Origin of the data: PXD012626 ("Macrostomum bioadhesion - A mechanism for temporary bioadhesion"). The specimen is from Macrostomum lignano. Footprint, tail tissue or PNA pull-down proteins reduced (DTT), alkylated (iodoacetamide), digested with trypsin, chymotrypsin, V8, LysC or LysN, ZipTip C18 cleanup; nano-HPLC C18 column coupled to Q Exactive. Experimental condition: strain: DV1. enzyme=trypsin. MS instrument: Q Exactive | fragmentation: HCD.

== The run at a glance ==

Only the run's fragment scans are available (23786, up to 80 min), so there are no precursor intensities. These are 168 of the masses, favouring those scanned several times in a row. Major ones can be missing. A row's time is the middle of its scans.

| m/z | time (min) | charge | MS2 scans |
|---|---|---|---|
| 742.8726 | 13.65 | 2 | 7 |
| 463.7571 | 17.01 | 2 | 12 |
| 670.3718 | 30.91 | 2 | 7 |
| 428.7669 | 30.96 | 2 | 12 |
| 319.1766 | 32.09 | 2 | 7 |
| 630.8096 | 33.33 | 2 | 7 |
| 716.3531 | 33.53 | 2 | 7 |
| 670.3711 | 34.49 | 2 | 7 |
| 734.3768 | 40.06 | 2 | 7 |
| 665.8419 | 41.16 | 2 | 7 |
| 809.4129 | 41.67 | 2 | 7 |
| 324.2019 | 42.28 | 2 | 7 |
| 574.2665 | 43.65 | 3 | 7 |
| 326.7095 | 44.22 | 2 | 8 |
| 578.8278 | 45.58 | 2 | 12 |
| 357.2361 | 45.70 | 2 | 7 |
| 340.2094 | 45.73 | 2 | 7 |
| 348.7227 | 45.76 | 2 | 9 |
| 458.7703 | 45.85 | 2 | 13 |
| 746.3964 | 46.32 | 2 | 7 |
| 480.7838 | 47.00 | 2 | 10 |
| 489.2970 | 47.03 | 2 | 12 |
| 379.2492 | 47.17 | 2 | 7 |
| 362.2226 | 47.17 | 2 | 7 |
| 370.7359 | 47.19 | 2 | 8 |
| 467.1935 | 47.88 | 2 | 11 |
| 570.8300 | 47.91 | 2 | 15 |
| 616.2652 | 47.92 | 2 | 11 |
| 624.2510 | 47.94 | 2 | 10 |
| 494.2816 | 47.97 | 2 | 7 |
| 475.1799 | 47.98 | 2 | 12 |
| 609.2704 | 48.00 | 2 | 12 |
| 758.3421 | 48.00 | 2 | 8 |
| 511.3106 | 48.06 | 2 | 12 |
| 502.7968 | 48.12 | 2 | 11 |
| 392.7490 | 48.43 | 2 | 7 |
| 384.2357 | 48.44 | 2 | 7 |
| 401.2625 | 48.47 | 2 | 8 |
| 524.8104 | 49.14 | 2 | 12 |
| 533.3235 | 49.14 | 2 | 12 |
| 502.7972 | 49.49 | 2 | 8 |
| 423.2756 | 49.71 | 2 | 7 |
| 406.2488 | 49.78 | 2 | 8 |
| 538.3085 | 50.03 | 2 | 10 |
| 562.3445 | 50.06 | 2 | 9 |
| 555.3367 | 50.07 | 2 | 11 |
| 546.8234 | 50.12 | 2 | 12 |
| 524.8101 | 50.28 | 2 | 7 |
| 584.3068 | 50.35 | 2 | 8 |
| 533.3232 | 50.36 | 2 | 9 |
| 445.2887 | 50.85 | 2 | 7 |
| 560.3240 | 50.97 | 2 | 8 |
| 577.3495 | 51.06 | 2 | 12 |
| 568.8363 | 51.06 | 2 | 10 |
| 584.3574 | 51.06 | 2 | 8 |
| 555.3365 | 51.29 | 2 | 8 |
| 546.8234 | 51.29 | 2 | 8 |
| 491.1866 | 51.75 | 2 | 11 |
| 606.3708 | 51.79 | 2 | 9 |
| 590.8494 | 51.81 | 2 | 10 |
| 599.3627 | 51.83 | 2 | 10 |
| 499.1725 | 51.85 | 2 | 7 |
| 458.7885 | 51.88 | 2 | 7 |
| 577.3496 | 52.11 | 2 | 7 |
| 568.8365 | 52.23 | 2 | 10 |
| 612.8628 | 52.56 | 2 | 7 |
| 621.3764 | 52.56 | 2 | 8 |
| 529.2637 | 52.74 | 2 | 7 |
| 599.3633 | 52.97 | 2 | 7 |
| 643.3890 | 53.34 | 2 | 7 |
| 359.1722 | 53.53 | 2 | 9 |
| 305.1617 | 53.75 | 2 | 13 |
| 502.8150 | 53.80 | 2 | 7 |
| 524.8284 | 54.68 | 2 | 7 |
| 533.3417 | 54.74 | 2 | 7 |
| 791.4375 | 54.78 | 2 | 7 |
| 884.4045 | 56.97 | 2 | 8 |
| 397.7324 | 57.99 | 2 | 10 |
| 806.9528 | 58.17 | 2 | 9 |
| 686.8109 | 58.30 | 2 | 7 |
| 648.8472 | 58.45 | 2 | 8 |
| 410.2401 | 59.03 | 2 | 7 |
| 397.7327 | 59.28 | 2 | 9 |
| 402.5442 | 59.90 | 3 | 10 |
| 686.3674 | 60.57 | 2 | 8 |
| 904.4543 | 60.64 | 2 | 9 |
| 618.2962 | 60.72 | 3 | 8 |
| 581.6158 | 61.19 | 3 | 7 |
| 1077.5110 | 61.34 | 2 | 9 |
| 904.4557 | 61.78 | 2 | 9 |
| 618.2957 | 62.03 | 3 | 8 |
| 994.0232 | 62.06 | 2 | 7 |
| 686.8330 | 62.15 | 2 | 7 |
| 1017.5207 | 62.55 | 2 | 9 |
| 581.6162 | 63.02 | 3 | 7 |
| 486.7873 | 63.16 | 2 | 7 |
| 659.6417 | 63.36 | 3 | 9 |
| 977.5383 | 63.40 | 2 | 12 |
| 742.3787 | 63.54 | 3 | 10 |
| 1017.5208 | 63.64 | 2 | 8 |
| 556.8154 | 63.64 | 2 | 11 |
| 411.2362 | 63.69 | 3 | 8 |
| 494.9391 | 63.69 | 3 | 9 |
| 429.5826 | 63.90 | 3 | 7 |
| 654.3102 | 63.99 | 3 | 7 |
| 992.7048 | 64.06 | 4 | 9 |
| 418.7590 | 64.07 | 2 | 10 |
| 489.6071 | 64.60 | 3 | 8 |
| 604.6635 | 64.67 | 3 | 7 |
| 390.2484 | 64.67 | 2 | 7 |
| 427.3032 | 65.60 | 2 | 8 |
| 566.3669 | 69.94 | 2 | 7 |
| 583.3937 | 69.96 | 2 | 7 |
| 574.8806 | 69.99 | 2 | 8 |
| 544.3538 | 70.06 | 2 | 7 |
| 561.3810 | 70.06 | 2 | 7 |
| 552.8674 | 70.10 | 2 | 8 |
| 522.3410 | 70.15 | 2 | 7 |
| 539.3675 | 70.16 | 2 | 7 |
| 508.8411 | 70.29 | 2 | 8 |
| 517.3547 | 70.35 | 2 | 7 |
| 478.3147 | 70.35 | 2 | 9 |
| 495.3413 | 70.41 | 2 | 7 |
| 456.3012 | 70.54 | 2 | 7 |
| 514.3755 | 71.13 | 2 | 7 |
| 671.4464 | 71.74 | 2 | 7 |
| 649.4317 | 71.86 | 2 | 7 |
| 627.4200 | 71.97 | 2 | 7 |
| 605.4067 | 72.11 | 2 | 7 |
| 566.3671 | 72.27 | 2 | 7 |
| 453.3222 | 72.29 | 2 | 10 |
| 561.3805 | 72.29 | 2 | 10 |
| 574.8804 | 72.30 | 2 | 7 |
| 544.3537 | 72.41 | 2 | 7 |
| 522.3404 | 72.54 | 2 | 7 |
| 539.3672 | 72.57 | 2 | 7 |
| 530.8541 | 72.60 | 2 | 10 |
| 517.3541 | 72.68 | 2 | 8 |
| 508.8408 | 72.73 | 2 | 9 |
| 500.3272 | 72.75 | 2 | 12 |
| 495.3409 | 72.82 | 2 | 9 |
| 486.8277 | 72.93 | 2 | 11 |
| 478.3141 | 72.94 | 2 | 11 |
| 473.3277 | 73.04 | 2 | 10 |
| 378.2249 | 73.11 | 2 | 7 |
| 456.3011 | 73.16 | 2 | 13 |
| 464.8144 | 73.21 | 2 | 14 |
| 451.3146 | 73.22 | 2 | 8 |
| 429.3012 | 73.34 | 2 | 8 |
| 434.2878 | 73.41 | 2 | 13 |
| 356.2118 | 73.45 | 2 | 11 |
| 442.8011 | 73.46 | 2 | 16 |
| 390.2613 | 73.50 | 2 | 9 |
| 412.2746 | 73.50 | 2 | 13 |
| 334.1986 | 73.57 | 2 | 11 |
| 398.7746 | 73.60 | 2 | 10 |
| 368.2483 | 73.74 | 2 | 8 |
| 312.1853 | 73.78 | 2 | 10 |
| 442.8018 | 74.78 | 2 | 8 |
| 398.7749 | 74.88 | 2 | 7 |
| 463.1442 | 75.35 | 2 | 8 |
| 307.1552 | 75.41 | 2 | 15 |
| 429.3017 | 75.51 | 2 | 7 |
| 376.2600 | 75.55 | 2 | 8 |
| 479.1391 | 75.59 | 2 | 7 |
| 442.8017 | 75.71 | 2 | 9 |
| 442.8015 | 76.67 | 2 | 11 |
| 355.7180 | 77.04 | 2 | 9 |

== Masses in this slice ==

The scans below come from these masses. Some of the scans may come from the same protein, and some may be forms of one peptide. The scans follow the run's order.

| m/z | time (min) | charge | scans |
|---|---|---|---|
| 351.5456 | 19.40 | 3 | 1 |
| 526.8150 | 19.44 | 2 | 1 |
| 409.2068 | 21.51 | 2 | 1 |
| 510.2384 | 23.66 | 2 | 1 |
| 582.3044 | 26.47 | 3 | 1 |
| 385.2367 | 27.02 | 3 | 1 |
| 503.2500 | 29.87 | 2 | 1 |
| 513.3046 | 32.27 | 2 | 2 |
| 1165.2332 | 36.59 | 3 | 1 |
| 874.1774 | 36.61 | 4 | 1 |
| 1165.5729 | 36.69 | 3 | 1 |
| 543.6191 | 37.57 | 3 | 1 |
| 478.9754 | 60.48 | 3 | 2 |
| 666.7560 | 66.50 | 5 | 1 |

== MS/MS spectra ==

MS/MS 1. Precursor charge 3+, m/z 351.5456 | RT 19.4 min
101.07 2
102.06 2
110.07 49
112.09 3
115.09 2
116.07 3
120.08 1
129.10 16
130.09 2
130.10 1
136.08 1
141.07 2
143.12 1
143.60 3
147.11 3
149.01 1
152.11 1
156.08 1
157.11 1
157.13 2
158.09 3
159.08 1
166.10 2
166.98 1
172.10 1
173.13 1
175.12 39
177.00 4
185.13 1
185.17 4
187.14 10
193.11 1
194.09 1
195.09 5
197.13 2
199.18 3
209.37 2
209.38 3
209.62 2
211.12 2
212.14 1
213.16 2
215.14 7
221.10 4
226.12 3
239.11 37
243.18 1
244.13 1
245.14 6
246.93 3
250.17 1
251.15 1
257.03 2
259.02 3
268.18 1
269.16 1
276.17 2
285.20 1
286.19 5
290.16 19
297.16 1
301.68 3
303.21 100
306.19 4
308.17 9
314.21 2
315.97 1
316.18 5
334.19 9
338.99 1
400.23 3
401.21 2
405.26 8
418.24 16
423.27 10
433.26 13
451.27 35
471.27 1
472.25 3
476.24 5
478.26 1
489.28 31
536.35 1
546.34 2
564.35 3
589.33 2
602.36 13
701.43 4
Peptide: HTLVIADKR
Certainty: firm
Other candidates: -
Assigned peaks: 175.12: y1 | 303.21: y2 | 152.11: y2^2 | 418.24: y3 | 209.62: y3^2 | 489.28: y4 | 245.14: y4^2 | 602.36: y5 | 301.68: y5^2 | 701.43: y6 | 239.11: b2 | 451.27: b4 | 564.35: b5 | 157.11: y1-H2O | 158.09: y1-NH3 | 285.20: y2-H2O | 286.19: y2-NH3 | 143.60: y2-NH3^2 | 400.23: y3-H2O | 401.21: y3-NH3 | 471.27: y4-H2O | 472.25: y4-NH3 | 221.10: b2-H2O | 334.19: b3-H2O | 433.26: b4-H2O | 546.34: b5-H2O | 211.12: a2 | 423.27: a4 | 536.35: a5 | 157.13: internal IA-CO | 185.13: internal IA | 185.17: internal LV-CO | 187.14: internal TL-CO | 197.13: internal TL-H2O | 213.16: internal LV | 215.14: internal TL | 244.13: internal DK | 314.21: internal TLV | 110.07: imm. H | 112.09: imm. R-NH3

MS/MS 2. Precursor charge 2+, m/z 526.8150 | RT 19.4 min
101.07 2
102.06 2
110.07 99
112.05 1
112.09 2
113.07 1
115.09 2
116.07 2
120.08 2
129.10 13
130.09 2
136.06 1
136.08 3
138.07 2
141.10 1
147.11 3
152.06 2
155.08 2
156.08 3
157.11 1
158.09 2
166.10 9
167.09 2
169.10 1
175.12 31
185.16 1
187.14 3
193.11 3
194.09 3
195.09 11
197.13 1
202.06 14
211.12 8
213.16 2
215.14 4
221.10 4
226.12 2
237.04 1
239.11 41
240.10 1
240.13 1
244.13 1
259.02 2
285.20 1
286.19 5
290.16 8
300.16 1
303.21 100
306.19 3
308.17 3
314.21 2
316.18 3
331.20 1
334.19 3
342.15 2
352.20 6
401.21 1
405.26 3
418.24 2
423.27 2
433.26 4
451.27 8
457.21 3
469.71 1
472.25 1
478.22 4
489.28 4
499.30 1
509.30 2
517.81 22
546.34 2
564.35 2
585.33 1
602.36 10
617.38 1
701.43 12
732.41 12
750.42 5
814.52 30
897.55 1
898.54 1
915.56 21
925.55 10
Same neutral mass as scan 1, at another charge and at about the same time. Recurring here: scan 1's b4, b5, y1, y2, y3, y4, y5 and y6.
Peptide: HTLVIADKR
Certainty: firm
Other candidates: -
Assigned peaks: 175.12: y1 | 303.21: y2 | 418.24: y3 | 489.28: y4 | 602.36: y5 | 701.43: y6 | 814.52: y7 | 915.56: y8 | 239.11: b2 | 352.20: b3 | 451.27: b4 | 564.35: b5 | 750.42: b7 | 157.11: y1-H2O | 158.09: y1-NH3 | 285.20: y2-H2O | 286.19: y2-NH3 | 401.21: y3-NH3 | 472.25: y4-NH3 | 585.33: y5-NH3 | 897.55: y8-H2O | 898.54: y8-NH3 | 221.10: b2-H2O | 334.19: b3-H2O | 433.26: b4-H2O | 546.34: b5-H2O | 617.38: b6-H2O | 732.41: b7-H2O | 211.12: a2 | 423.27: a4 | 517.81: precursor-H2O^2 | 185.16: internal LV-CO | 187.14: internal TL-CO | 197.13: internal TL-H2O | 213.16: internal LV | 215.14: internal TL | 244.13: internal DK | 300.16: internal IAD | 314.21: internal TLV | 110.07: imm. H | 112.09: imm. R-NH3

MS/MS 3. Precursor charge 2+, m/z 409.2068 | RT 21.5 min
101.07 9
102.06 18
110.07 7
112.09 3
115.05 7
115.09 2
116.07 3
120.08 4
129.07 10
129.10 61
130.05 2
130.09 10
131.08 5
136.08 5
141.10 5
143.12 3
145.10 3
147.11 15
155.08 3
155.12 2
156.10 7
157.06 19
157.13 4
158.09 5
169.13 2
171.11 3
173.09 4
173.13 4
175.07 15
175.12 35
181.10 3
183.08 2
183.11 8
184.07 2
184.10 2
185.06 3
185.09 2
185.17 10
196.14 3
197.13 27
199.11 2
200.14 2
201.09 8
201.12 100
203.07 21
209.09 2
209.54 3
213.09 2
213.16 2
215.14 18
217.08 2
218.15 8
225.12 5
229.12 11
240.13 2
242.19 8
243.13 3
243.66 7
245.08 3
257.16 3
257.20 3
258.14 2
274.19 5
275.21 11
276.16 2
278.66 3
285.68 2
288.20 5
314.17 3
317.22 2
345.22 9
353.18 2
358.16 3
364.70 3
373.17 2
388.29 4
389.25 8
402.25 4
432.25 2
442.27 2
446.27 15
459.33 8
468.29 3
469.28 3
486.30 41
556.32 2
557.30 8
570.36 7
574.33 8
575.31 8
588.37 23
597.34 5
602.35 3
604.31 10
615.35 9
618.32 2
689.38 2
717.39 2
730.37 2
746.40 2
Peptide: SDEPTLR
Certainty: firm
Other candidates: -
Assigned peaks: 175.12: y1 | 288.20: y2 | 389.25: y3 | 486.30: y4 | 243.66: y4^2 | 615.35: y5 | 730.37: y6 | 203.07: b2 | 158.09: y1-NH3 | 468.29: y4-H2O | 469.28: y4-NH3 | 597.34: y5-H2O | 185.06: b2-H2O | 175.07: a2 | 102.06: imm. E | 112.09: imm. R-NH3

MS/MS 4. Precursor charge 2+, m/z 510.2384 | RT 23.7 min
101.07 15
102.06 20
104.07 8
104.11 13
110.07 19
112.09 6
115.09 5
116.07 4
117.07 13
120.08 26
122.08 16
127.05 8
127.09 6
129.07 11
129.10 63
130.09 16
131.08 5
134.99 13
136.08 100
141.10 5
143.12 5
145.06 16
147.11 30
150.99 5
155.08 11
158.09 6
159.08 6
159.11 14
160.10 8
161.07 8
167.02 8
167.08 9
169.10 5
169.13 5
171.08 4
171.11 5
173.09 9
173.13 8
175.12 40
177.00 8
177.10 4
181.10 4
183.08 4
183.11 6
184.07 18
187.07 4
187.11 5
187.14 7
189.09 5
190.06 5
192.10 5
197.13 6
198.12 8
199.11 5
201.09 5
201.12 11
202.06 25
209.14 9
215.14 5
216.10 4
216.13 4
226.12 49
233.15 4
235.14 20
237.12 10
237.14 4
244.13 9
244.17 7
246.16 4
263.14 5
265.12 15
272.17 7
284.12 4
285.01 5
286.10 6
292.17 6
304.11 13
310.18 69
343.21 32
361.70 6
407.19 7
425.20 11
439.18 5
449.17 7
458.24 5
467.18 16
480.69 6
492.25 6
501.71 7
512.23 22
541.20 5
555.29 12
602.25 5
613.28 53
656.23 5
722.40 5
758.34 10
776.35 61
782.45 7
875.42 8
Peptide: GSVYTSDYK
Certainty: firm
Other candidates: -
Assigned peaks: 147.11: y1 | 310.18: y2 | 425.20: y3 | 512.23: y4 | 613.28: y5 | 776.35: y6 | 875.42: y7 | 145.06: b2 | 244.13: b3 | 407.19: b4 | 129.10: y1-H2O | 130.09: y1-NH3 | 292.17: y2-H2O | 758.34: y6-H2O | 127.05: b2-H2O | 226.12: b3-H2O | 117.07: a2 | 216.13: a3 | 286.10: internal TSD-H2O | 304.11: internal TSD | 467.18: internal YTSD | 136.08: imm. Y

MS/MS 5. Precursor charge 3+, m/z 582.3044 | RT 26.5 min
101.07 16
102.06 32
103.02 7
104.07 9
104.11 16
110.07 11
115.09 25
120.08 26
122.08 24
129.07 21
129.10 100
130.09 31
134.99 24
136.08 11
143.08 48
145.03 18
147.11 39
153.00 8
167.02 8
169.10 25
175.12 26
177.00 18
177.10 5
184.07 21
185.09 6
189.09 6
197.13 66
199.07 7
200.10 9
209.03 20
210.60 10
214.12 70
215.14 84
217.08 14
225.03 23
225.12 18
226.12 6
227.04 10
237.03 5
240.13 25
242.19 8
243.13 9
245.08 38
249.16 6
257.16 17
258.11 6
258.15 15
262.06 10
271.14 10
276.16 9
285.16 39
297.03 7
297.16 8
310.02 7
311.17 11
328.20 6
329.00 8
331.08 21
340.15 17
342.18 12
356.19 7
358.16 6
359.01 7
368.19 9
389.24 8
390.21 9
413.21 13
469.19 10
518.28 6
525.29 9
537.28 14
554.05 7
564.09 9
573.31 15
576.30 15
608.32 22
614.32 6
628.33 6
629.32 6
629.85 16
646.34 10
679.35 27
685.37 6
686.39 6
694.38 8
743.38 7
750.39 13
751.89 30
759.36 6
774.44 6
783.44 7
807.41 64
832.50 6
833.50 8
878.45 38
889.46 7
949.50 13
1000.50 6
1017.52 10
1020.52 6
Peptide: EIDELKQDKQELEK
Certainty: firm
Other candidates: -
Assigned peaks: 147.11: y1 | 276.16: y2 | 389.24: y3 | 518.28: y4 | 646.34: y5 | 774.44: y6 | 889.46: y7 | 1017.52: y8 | 573.31: y9^2 | 629.85: y10^2 | 694.38: y11^2 | 751.89: y12^2 | 243.13: b2 | 358.16: b3 | 614.32: b10^2 | 129.10: y1-H2O | 130.09: y1-NH3 | 258.15: y2-H2O | 628.33: y5-H2O | 629.32: y5-NH3 | 1000.50: y8-NH3 | 685.37: y11-H2O^2 | 743.38: y12-NH3^2 | 225.12: b2-H2O | 340.15: b3-H2O | 469.19: b4-H2O | 102.06: a1 | 215.14: a2 | 576.30: precursor-H2O^3 | 101.07: imm. Q
Apparently also in the isolation window: AAAAAGAAAFSQR (2+), giving 143.08: b2 | 175.12: y1 | 214.12: b3 | 285.16: b4 | 356.19: b5 | 390.21: y3 | 413.21: b6 | 537.28: y4 | 608.32: y5 | 679.35: y6 | 750.39: y7 | 807.41: y8 | 878.45: y9 | 1020.52: y11

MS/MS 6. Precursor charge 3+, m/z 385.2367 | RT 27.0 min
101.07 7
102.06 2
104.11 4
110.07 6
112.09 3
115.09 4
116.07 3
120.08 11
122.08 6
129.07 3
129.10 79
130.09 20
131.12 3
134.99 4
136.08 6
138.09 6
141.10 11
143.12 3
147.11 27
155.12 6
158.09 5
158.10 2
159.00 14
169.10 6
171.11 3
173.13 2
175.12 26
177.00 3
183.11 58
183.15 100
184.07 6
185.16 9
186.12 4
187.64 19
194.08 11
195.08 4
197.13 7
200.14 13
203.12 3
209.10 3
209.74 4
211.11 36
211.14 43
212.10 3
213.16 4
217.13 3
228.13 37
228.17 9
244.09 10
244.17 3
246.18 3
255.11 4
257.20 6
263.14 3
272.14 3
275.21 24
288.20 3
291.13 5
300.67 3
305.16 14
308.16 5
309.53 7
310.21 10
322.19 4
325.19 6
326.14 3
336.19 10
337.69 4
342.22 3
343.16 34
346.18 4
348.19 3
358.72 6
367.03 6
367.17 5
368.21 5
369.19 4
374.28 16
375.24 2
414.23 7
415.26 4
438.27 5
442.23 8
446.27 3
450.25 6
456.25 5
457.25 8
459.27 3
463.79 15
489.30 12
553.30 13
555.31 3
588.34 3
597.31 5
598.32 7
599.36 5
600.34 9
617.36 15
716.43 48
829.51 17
Peptide: LNPIVQDVKK
Certainty: firm
Other candidates: -
Assigned peaks: 147.11: y1 | 275.21: y2 | 374.28: y3 | 187.64: y3^2 | 489.30: y4 | 617.36: y5 | 716.43: y6 | 358.72: y6^2 | 829.51: y7 | 415.26: y7^2 | 463.79: y8^2 | 309.53: y8^3 | 228.13: b2 | 325.19: b3 | 438.27: b4 | 129.10: y1-H2O | 130.09: y1-NH3 | 257.20: y2-H2O | 599.36: y5-H2O | 600.34: y5-NH3 | 300.67: y5-NH3^2 | 211.11: b2-NH3 | 308.16: b3-NH3 | 200.14: a2 | 310.21: internal PIV | 343.16: internal VQD | 442.23: internal VQDV | 456.25: internal IVQD | 553.30: internal PIVQD | 101.07: imm. Q

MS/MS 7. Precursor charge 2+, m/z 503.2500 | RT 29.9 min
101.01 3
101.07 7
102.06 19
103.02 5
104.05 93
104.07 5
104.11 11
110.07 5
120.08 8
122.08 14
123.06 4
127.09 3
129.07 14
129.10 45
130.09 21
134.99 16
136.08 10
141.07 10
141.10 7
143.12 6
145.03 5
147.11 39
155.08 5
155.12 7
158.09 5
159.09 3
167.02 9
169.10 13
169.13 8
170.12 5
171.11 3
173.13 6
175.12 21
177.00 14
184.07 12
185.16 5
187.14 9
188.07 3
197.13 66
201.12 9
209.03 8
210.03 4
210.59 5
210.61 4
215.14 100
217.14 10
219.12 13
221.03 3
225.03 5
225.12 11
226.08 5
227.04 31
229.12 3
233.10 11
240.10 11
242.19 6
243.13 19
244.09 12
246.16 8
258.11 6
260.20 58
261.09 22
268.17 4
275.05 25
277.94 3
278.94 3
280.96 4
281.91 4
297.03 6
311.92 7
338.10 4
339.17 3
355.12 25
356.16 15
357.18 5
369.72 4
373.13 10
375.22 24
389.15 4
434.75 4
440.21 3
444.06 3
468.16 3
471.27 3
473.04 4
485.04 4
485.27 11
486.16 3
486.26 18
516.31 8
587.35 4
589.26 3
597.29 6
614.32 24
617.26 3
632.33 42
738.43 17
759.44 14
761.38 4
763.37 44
Peptide: ELMEQDLK
Certainty: good
Other candidates: -
Assigned peaks: 147.11: y1 | 260.20: y2 | 375.22: y3 | 632.33: y5 | 763.37: y6 | 243.13: b2 | 129.10: y1-H2O | 130.09: y1-NH3 | 242.19: y2-H2O | 485.27: y4-H2O | 486.26: y4-NH3 | 614.32: y5-H2O | 225.12: b2-H2O | 356.16: b3-H2O | 102.06: a1 | 215.14: a2 | 201.12: internal DL-CO | 229.12: internal DL | 233.10: internal ME-CO | 240.10: internal EQ-H2O | 244.09: internal QD | 258.11: internal EQ | 261.09: internal ME | 355.12: internal EQD-H2O | 357.18: internal QDL | 373.13: internal EQD | 389.15: internal MEQ | 101.07: imm. Q | 104.05: imm. M

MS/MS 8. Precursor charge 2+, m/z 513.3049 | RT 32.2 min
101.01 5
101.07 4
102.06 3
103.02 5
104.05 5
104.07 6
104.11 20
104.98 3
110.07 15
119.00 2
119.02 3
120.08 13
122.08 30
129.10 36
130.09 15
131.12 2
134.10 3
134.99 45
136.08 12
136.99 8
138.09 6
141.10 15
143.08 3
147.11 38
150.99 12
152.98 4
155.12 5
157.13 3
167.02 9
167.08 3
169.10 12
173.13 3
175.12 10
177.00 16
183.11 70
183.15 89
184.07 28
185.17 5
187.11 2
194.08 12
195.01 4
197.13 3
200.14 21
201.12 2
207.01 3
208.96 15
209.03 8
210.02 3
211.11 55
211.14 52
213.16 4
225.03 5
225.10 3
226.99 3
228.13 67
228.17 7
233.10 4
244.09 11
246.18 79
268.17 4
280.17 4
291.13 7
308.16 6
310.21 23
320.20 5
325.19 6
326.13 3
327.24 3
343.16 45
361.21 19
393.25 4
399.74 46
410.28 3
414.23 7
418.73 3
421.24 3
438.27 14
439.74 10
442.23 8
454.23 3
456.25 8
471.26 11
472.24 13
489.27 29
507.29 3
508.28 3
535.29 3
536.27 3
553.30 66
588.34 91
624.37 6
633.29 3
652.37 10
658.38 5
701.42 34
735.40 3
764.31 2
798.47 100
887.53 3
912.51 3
Against scan 6, the neutral mass is about 128.09 Da lighter. Shared peaks include that scan's b2, b3, b4 and y1. Shifted by that mass: scan 6's y3 to 246.18 (y2 here), y4 to 361.21 (y3 here), y5 to 489.27 (y4 here), y6 to 588.34 (y5 here), y7 to 701.42 (y6 here).
Peptide: LNPIVQDVK
Certainty: firm
Other candidates: -
Assigned peaks: 147.11: y1 | 246.18: y2 | 361.21: y3 | 489.27: y4 | 588.34: y5 | 701.42: y6 | 798.47: y7 | 399.74: y7^2 | 912.51: y8 | 228.13: b2 | 325.19: b3 | 438.27: b4 | 129.10: y1-H2O | 130.09: y1-NH3 | 228.17: y2-H2O | 471.26: y4-H2O | 472.24: y4-NH3 | 211.11: b2-NH3 | 308.16: b3-NH3 | 421.24: b4-NH3 | 200.14: a2 | 410.28: a4 | 183.15: internal PI-CO | 185.17: internal IV-CO | 211.14: internal PI | 213.16: internal IV | 244.09: internal QD | 310.21: internal PIV | 343.16: internal VQD | 442.23: internal VQDV | 456.25: internal IVQD | 553.30: internal PIVQD | 652.37: internal PIVQDV | 101.07: imm. Q

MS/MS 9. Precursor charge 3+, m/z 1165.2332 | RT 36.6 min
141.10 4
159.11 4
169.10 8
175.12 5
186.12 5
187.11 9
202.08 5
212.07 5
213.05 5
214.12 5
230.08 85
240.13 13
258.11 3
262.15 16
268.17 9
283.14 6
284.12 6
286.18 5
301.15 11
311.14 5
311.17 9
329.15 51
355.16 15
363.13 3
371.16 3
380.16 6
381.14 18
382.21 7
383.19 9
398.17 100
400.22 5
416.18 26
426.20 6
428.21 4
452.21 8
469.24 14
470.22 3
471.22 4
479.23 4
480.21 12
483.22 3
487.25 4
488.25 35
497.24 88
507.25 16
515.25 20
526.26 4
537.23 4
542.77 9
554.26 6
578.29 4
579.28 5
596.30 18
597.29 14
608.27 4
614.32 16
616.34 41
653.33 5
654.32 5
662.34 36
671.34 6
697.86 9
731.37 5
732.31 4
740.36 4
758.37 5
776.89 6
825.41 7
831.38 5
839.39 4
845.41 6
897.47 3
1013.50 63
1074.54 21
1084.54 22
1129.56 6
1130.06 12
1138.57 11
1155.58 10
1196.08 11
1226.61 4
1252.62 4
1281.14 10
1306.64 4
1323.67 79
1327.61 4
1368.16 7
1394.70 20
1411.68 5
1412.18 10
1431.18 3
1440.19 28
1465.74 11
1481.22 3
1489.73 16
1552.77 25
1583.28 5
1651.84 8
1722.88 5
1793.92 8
Peptide: DNVSVVGSSSGIDQPAADAAVSAAPAAAPANDKPESR via the M+1 peak
Certainty: firm
Other candidates: -
Assigned peaks: 175.12: y1 | 262.15: y2 | 488.25: y4 | 616.34: y5 | 731.37: y6 | 1013.50: y9 | 507.25: y9^2 | 1084.54: y10 | 542.77: y10^2 | 1155.58: y11 | 578.29: y11^2 | 1226.61: y12 | 1323.67: y13 | 662.34: y13^2 | 1394.70: y14 | 697.86: y14^2 | 1465.74: y15 | 1552.77: y16 | 776.89: y16^2 | 1651.84: y17 | 1722.88: y18 | 1793.92: y19 | 1074.54: y23^2 | 1138.57: y24^2 | 1196.08: y25^2 | 1252.62: y26^2 | 1281.14: y27^2 | 1368.16: y29^2 | 1411.68: y30^2 | 1440.19: y31^2 | 1489.73: y32^2 | 230.08: b2 | 329.15: b3 | 416.18: b4 | 515.25: b5 | 614.32: b6 | 671.34: b7 | 758.37: b8 | 845.41: b9 | 471.22: y4-NH3 | 1306.64: y13-NH3 | 1129.56: y24-H2O^2 | 1130.06: y24-NH3^2 | 1431.18: y31-H2O^2 | 1481.22: y32-NH3^2 | 212.07: b2-H2O | 213.05: b2-NH3 | 311.14: b3-H2O | 398.17: b4-H2O | 497.24: b5-H2O | 596.30: b6-H2O | 597.29: b6-NH3 | 653.33: b7-H2O | 740.36: b8-H2O | 1327.61: b14-H2O | 202.08: a2 | 301.15: a3 | 487.25: a5 | 141.10: internal PA-CO | 159.11: internal VS-CO | 169.10: internal PA | 186.12: internal NV-CO | 187.11: internal VS | 214.12: internal NV | 240.13: internal PAA | 258.11: internal AAD | 268.17: internal VSV-H2O | 283.14: internal PAN | 286.18: internal VSV | 311.17: internal AAPA | 355.16: internal PAAD | 400.22: internal NVSV | 426.20: internal PAADA | 526.26: internal PANDK | 1412.18: y30^2 13C

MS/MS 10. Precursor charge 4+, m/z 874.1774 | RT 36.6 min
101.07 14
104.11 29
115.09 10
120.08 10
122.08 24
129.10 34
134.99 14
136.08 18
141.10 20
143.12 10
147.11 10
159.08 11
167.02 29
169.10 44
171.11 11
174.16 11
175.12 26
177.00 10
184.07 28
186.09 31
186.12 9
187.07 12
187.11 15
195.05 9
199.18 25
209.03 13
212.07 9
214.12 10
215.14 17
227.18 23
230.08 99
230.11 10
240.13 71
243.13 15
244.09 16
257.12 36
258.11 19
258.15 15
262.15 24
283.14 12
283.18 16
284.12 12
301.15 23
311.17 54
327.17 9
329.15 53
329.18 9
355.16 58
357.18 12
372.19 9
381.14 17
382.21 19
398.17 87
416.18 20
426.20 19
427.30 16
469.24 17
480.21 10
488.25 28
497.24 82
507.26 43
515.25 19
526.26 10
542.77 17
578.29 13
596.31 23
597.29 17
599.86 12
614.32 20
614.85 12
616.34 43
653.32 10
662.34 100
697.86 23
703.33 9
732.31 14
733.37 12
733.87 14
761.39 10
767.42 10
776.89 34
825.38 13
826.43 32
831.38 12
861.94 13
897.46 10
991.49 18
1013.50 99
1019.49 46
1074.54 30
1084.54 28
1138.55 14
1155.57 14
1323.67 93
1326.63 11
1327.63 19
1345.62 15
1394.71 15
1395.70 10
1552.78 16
Peptide: DNVSVVGSSSGIDQPAADAAVSAAPAAAPANDKPESR via the M+1 peak
Certainty: firm
Other candidates: -
Assigned peaks: 175.12: y1 | 262.15: y2 | 488.25: y4 | 616.34: y5 | 1013.50: y9 | 507.26: y9^2 | 1084.54: y10 | 542.77: y10^2 | 1155.57: y11 | 578.29: y11^2 | 1323.67: y13 | 662.34: y13^2 | 1394.71: y14 | 697.86: y14^2 | 733.37: y15^2 | 1552.78: y16 | 776.89: y16^2 | 826.43: y17^2 | 861.94: y18^2 | 897.46: y19^2 | 1074.54: y23^2 | 230.08: b2 | 329.15: b3 | 416.18: b4 | 515.25: b5 | 614.32: b6 | 1345.62: b14 | 212.07: b2-H2O | 398.17: b4-H2O | 497.24: b5-H2O | 596.31: b6-H2O | 597.29: b6-NH3 | 653.32: b7-H2O | 301.15: a3 | 141.10: internal PA-CO | 143.12: internal GI-CO | 159.08: internal SA | 169.10: internal PA | 171.11: internal GI | 186.09: internal AN | 186.12: internal NV-CO | 187.07: internal AD | 187.11: internal VS | 214.12: internal NV | 230.11: internal SAA | 240.13: internal PAA | 244.09: internal DQ | 258.11: internal AAD | 258.15: internal SGI | 283.14: internal PAN | 311.17: internal AAPA | 327.17: internal SAAP | 329.18: internal AAVS | 355.16: internal PAAD | 357.18: internal IDQ | 426.20: internal PAADA | 526.26: internal PANDK | 101.07: imm. Q | 733.87: y15^2 13C

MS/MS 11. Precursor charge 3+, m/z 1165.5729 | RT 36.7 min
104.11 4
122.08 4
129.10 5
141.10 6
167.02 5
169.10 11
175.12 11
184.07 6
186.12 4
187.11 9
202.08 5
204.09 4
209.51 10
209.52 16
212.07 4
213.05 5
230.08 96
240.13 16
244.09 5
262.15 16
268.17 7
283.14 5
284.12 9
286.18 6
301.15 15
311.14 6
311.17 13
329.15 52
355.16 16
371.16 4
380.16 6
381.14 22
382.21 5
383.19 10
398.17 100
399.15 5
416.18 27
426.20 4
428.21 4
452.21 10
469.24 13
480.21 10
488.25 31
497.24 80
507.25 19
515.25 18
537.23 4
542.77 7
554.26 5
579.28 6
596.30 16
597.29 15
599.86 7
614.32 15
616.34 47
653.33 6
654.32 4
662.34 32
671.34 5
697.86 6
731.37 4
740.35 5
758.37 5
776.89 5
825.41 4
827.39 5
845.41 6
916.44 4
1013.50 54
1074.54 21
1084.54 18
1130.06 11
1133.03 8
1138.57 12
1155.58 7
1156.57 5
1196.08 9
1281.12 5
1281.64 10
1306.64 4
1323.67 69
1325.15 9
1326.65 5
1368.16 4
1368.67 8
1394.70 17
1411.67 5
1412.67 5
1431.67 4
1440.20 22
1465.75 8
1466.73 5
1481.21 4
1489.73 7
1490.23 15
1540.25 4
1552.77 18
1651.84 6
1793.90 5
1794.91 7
Peptide: DNVSVVGSSSGIDQPAADAAVSAAPAAAPANDKPESR via the M+2 peak
Certainty: firm
Other candidates: -
Assigned peaks: 175.12: y1 | 262.15: y2 | 488.25: y4 | 616.34: y5 | 731.37: y6 | 916.44: y8 | 1013.50: y9 | 507.25: y9^2 | 1084.54: y10 | 542.77: y10^2 | 1155.58: y11 | 1323.67: y13 | 662.34: y13^2 | 1394.70: y14 | 697.86: y14^2 | 1465.75: y15 | 1552.77: y16 | 776.89: y16^2 | 1651.84: y17 | 1793.90: y19 | 1074.54: y23^2 | 1138.57: y24^2 | 1196.08: y25^2 | 1281.12: y27^2 | 1368.16: y29^2 | 1411.67: y30^2 | 1440.20: y31^2 | 1489.73: y32^2 | 230.08: b2 | 329.15: b3 | 416.18: b4 | 515.25: b5 | 614.32: b6 | 671.34: b7 | 758.37: b8 | 845.41: b9 | 1306.64: y13-NH3 | 1130.06: y24-NH3^2 | 1431.67: y31-NH3^2 | 1481.21: y32-NH3^2 | 212.07: b2-H2O | 213.05: b2-NH3 | 311.14: b3-H2O | 398.17: b4-H2O | 399.15: b4-NH3 | 497.24: b5-H2O | 596.30: b6-H2O | 597.29: b6-NH3 | 653.33: b7-H2O | 740.35: b8-H2O | 827.39: b9-H2O | 202.08: a2 | 301.15: a3 | 141.10: internal PA-CO | 169.10: internal PA | 187.11: internal VS | 240.13: internal PAA | 244.09: internal DQ | 268.17: internal VSV-H2O | 283.14: internal PAN | 286.18: internal VSV | 311.17: internal AAPA | 355.16: internal PAAD | 426.20: internal PAADA | 1281.64: y27^2 13C | 1368.67: y29^2 13C | 1490.23: y32^2 13C | 1794.91: y19 13C

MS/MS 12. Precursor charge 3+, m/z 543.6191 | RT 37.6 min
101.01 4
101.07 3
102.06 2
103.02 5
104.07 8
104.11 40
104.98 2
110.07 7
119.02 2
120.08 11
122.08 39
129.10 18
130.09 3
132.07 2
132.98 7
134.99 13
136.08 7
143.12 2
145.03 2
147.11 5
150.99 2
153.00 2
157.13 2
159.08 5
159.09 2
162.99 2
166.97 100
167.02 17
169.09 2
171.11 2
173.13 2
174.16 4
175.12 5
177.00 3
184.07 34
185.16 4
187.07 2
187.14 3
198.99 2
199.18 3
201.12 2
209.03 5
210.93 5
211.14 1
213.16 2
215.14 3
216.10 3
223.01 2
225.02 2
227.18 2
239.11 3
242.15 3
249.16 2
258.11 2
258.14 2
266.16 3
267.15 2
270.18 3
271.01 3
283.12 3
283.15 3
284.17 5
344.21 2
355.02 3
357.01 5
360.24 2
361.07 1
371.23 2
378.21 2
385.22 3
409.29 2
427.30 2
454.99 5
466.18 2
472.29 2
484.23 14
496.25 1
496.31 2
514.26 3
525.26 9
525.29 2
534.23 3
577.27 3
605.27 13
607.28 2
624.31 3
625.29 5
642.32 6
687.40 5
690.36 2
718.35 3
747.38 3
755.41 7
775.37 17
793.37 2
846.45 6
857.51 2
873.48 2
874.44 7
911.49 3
Peptide: DRDFALGVIQETHK
Certainty: firm
Other candidates: -
Assigned peaks: 147.11: y1 | 284.17: y2 | 385.22: y3 | 514.26: y4 | 642.32: y5 | 755.41: y6 | 378.21: y6^2 | 911.49: y8 | 534.23: b4 | 605.27: b5 | 718.35: b6 | 775.37: b7 | 874.44: b8 | 129.10: y1-H2O | 130.09: y1-NH3 | 266.16: y2-H2O | 496.25: y4-H2O | 624.31: y5-H2O | 625.29: y5-NH3 | 577.27: a5 | 690.36: a6 | 747.38: a7 | 846.45: a8 | 101.07: imm. Q | 102.06: imm. E | 110.07: imm. H | 120.08: imm. F

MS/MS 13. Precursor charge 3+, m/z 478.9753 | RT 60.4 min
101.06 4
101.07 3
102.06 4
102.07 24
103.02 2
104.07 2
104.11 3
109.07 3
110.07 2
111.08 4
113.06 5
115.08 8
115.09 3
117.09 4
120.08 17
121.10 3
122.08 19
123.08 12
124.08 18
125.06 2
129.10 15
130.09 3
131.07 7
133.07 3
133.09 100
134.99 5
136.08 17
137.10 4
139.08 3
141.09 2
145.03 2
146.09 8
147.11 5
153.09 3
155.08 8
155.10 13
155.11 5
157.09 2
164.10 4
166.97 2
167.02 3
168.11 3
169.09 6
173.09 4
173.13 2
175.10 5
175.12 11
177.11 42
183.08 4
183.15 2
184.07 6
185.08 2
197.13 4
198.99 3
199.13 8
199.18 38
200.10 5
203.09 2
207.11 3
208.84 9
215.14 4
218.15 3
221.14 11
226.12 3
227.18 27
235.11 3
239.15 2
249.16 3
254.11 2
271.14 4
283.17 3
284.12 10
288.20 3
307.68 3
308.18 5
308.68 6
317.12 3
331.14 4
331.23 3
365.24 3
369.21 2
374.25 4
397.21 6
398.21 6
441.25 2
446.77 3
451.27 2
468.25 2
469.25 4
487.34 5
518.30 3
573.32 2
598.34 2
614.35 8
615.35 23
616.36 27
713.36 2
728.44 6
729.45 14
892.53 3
Peptide: unassigned

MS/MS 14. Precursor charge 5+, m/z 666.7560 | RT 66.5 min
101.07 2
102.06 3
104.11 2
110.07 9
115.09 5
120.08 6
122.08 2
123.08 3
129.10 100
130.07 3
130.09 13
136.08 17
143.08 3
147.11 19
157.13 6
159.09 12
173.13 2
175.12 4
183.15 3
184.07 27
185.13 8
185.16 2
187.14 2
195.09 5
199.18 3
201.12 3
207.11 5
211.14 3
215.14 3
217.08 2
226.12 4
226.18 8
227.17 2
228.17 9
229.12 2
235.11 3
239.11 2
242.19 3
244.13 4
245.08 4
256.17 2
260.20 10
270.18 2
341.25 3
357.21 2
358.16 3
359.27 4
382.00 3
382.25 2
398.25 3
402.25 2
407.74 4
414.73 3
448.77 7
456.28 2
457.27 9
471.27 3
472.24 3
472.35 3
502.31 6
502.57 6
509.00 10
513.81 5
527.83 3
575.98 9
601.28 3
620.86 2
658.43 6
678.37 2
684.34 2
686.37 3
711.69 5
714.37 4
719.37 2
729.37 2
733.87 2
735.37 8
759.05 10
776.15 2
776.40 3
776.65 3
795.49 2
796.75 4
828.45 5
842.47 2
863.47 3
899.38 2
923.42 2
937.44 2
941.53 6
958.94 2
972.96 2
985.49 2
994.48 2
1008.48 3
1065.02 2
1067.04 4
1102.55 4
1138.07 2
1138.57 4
Peptide: no reliable match

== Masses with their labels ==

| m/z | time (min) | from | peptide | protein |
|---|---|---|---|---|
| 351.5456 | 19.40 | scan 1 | HTLVIADKR | Dolichyl-diphosphooligosaccharide--protein glycosyltransferase 48 kDa subunit (A0A267FM10) |
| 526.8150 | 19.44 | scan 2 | HTLVIADKR | Dolichyl-diphosphooligosaccharide--protein glycosyltransferase 48 kDa subunit (A0A267FM10) |
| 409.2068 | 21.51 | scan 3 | SDEPTLR | WWE domain-containing protein (A0A1I8F4D8) |
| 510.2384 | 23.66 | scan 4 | GSVYTSDYK | Inorganic pyrophosphatase (A0A1I8G0H3) |
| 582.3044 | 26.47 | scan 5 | EIDELKQDKQELEK | Dynein, axonemal, light intermediate chain 1 (A0A1I8HJS7) |
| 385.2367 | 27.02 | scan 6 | LNPIVQDVKK | Inorganic pyrophosphatase (A0A1I8G0H3) |
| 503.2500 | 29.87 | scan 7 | ELMEQDLK | WWE domain-containing protein (A0A1I8F4D8) |
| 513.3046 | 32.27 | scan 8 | LNPIVQDVK | Inorganic pyrophosphatase (A0A1I8G0H3) |
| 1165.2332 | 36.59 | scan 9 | DNVSVVGSSSGIDQPAADAAVSAAPAAAPANDKPESR via the M+1 peak | Inorganic pyrophosphatase (A0A1I8G0H3) |
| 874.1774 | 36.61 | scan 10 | DNVSVVGSSSGIDQPAADAAVSAAPAAAPANDKPESR via the M+1 peak | Inorganic pyrophosphatase (A0A1I8G0H3) |
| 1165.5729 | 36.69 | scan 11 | DNVSVVGSSSGIDQPAADAAVSAAPAAAPANDKPESR via the M+2 peak | Inorganic pyrophosphatase (A0A1I8G0H3) |
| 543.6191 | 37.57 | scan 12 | DRDFALGVIQETHK | Inorganic pyrophosphatase (A0A1I8G0H3) |
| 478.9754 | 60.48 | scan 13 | no label | - |
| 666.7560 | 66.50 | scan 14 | no label | - |

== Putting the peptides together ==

- Scans 3 and 7: 2 peptides of WWE domain-containing protein (A0A1I8F4D8). These scans cover residues 42-56 of its 294 residues.
- Scans 4, 6, 8, 9, 10, 11 and 12: 5 peptides of Inorganic pyrophosphatase (A0A1I8G0H3). These scans cover residues 106-114, 163-172, 309-322 and 341-377 of its 388 residues.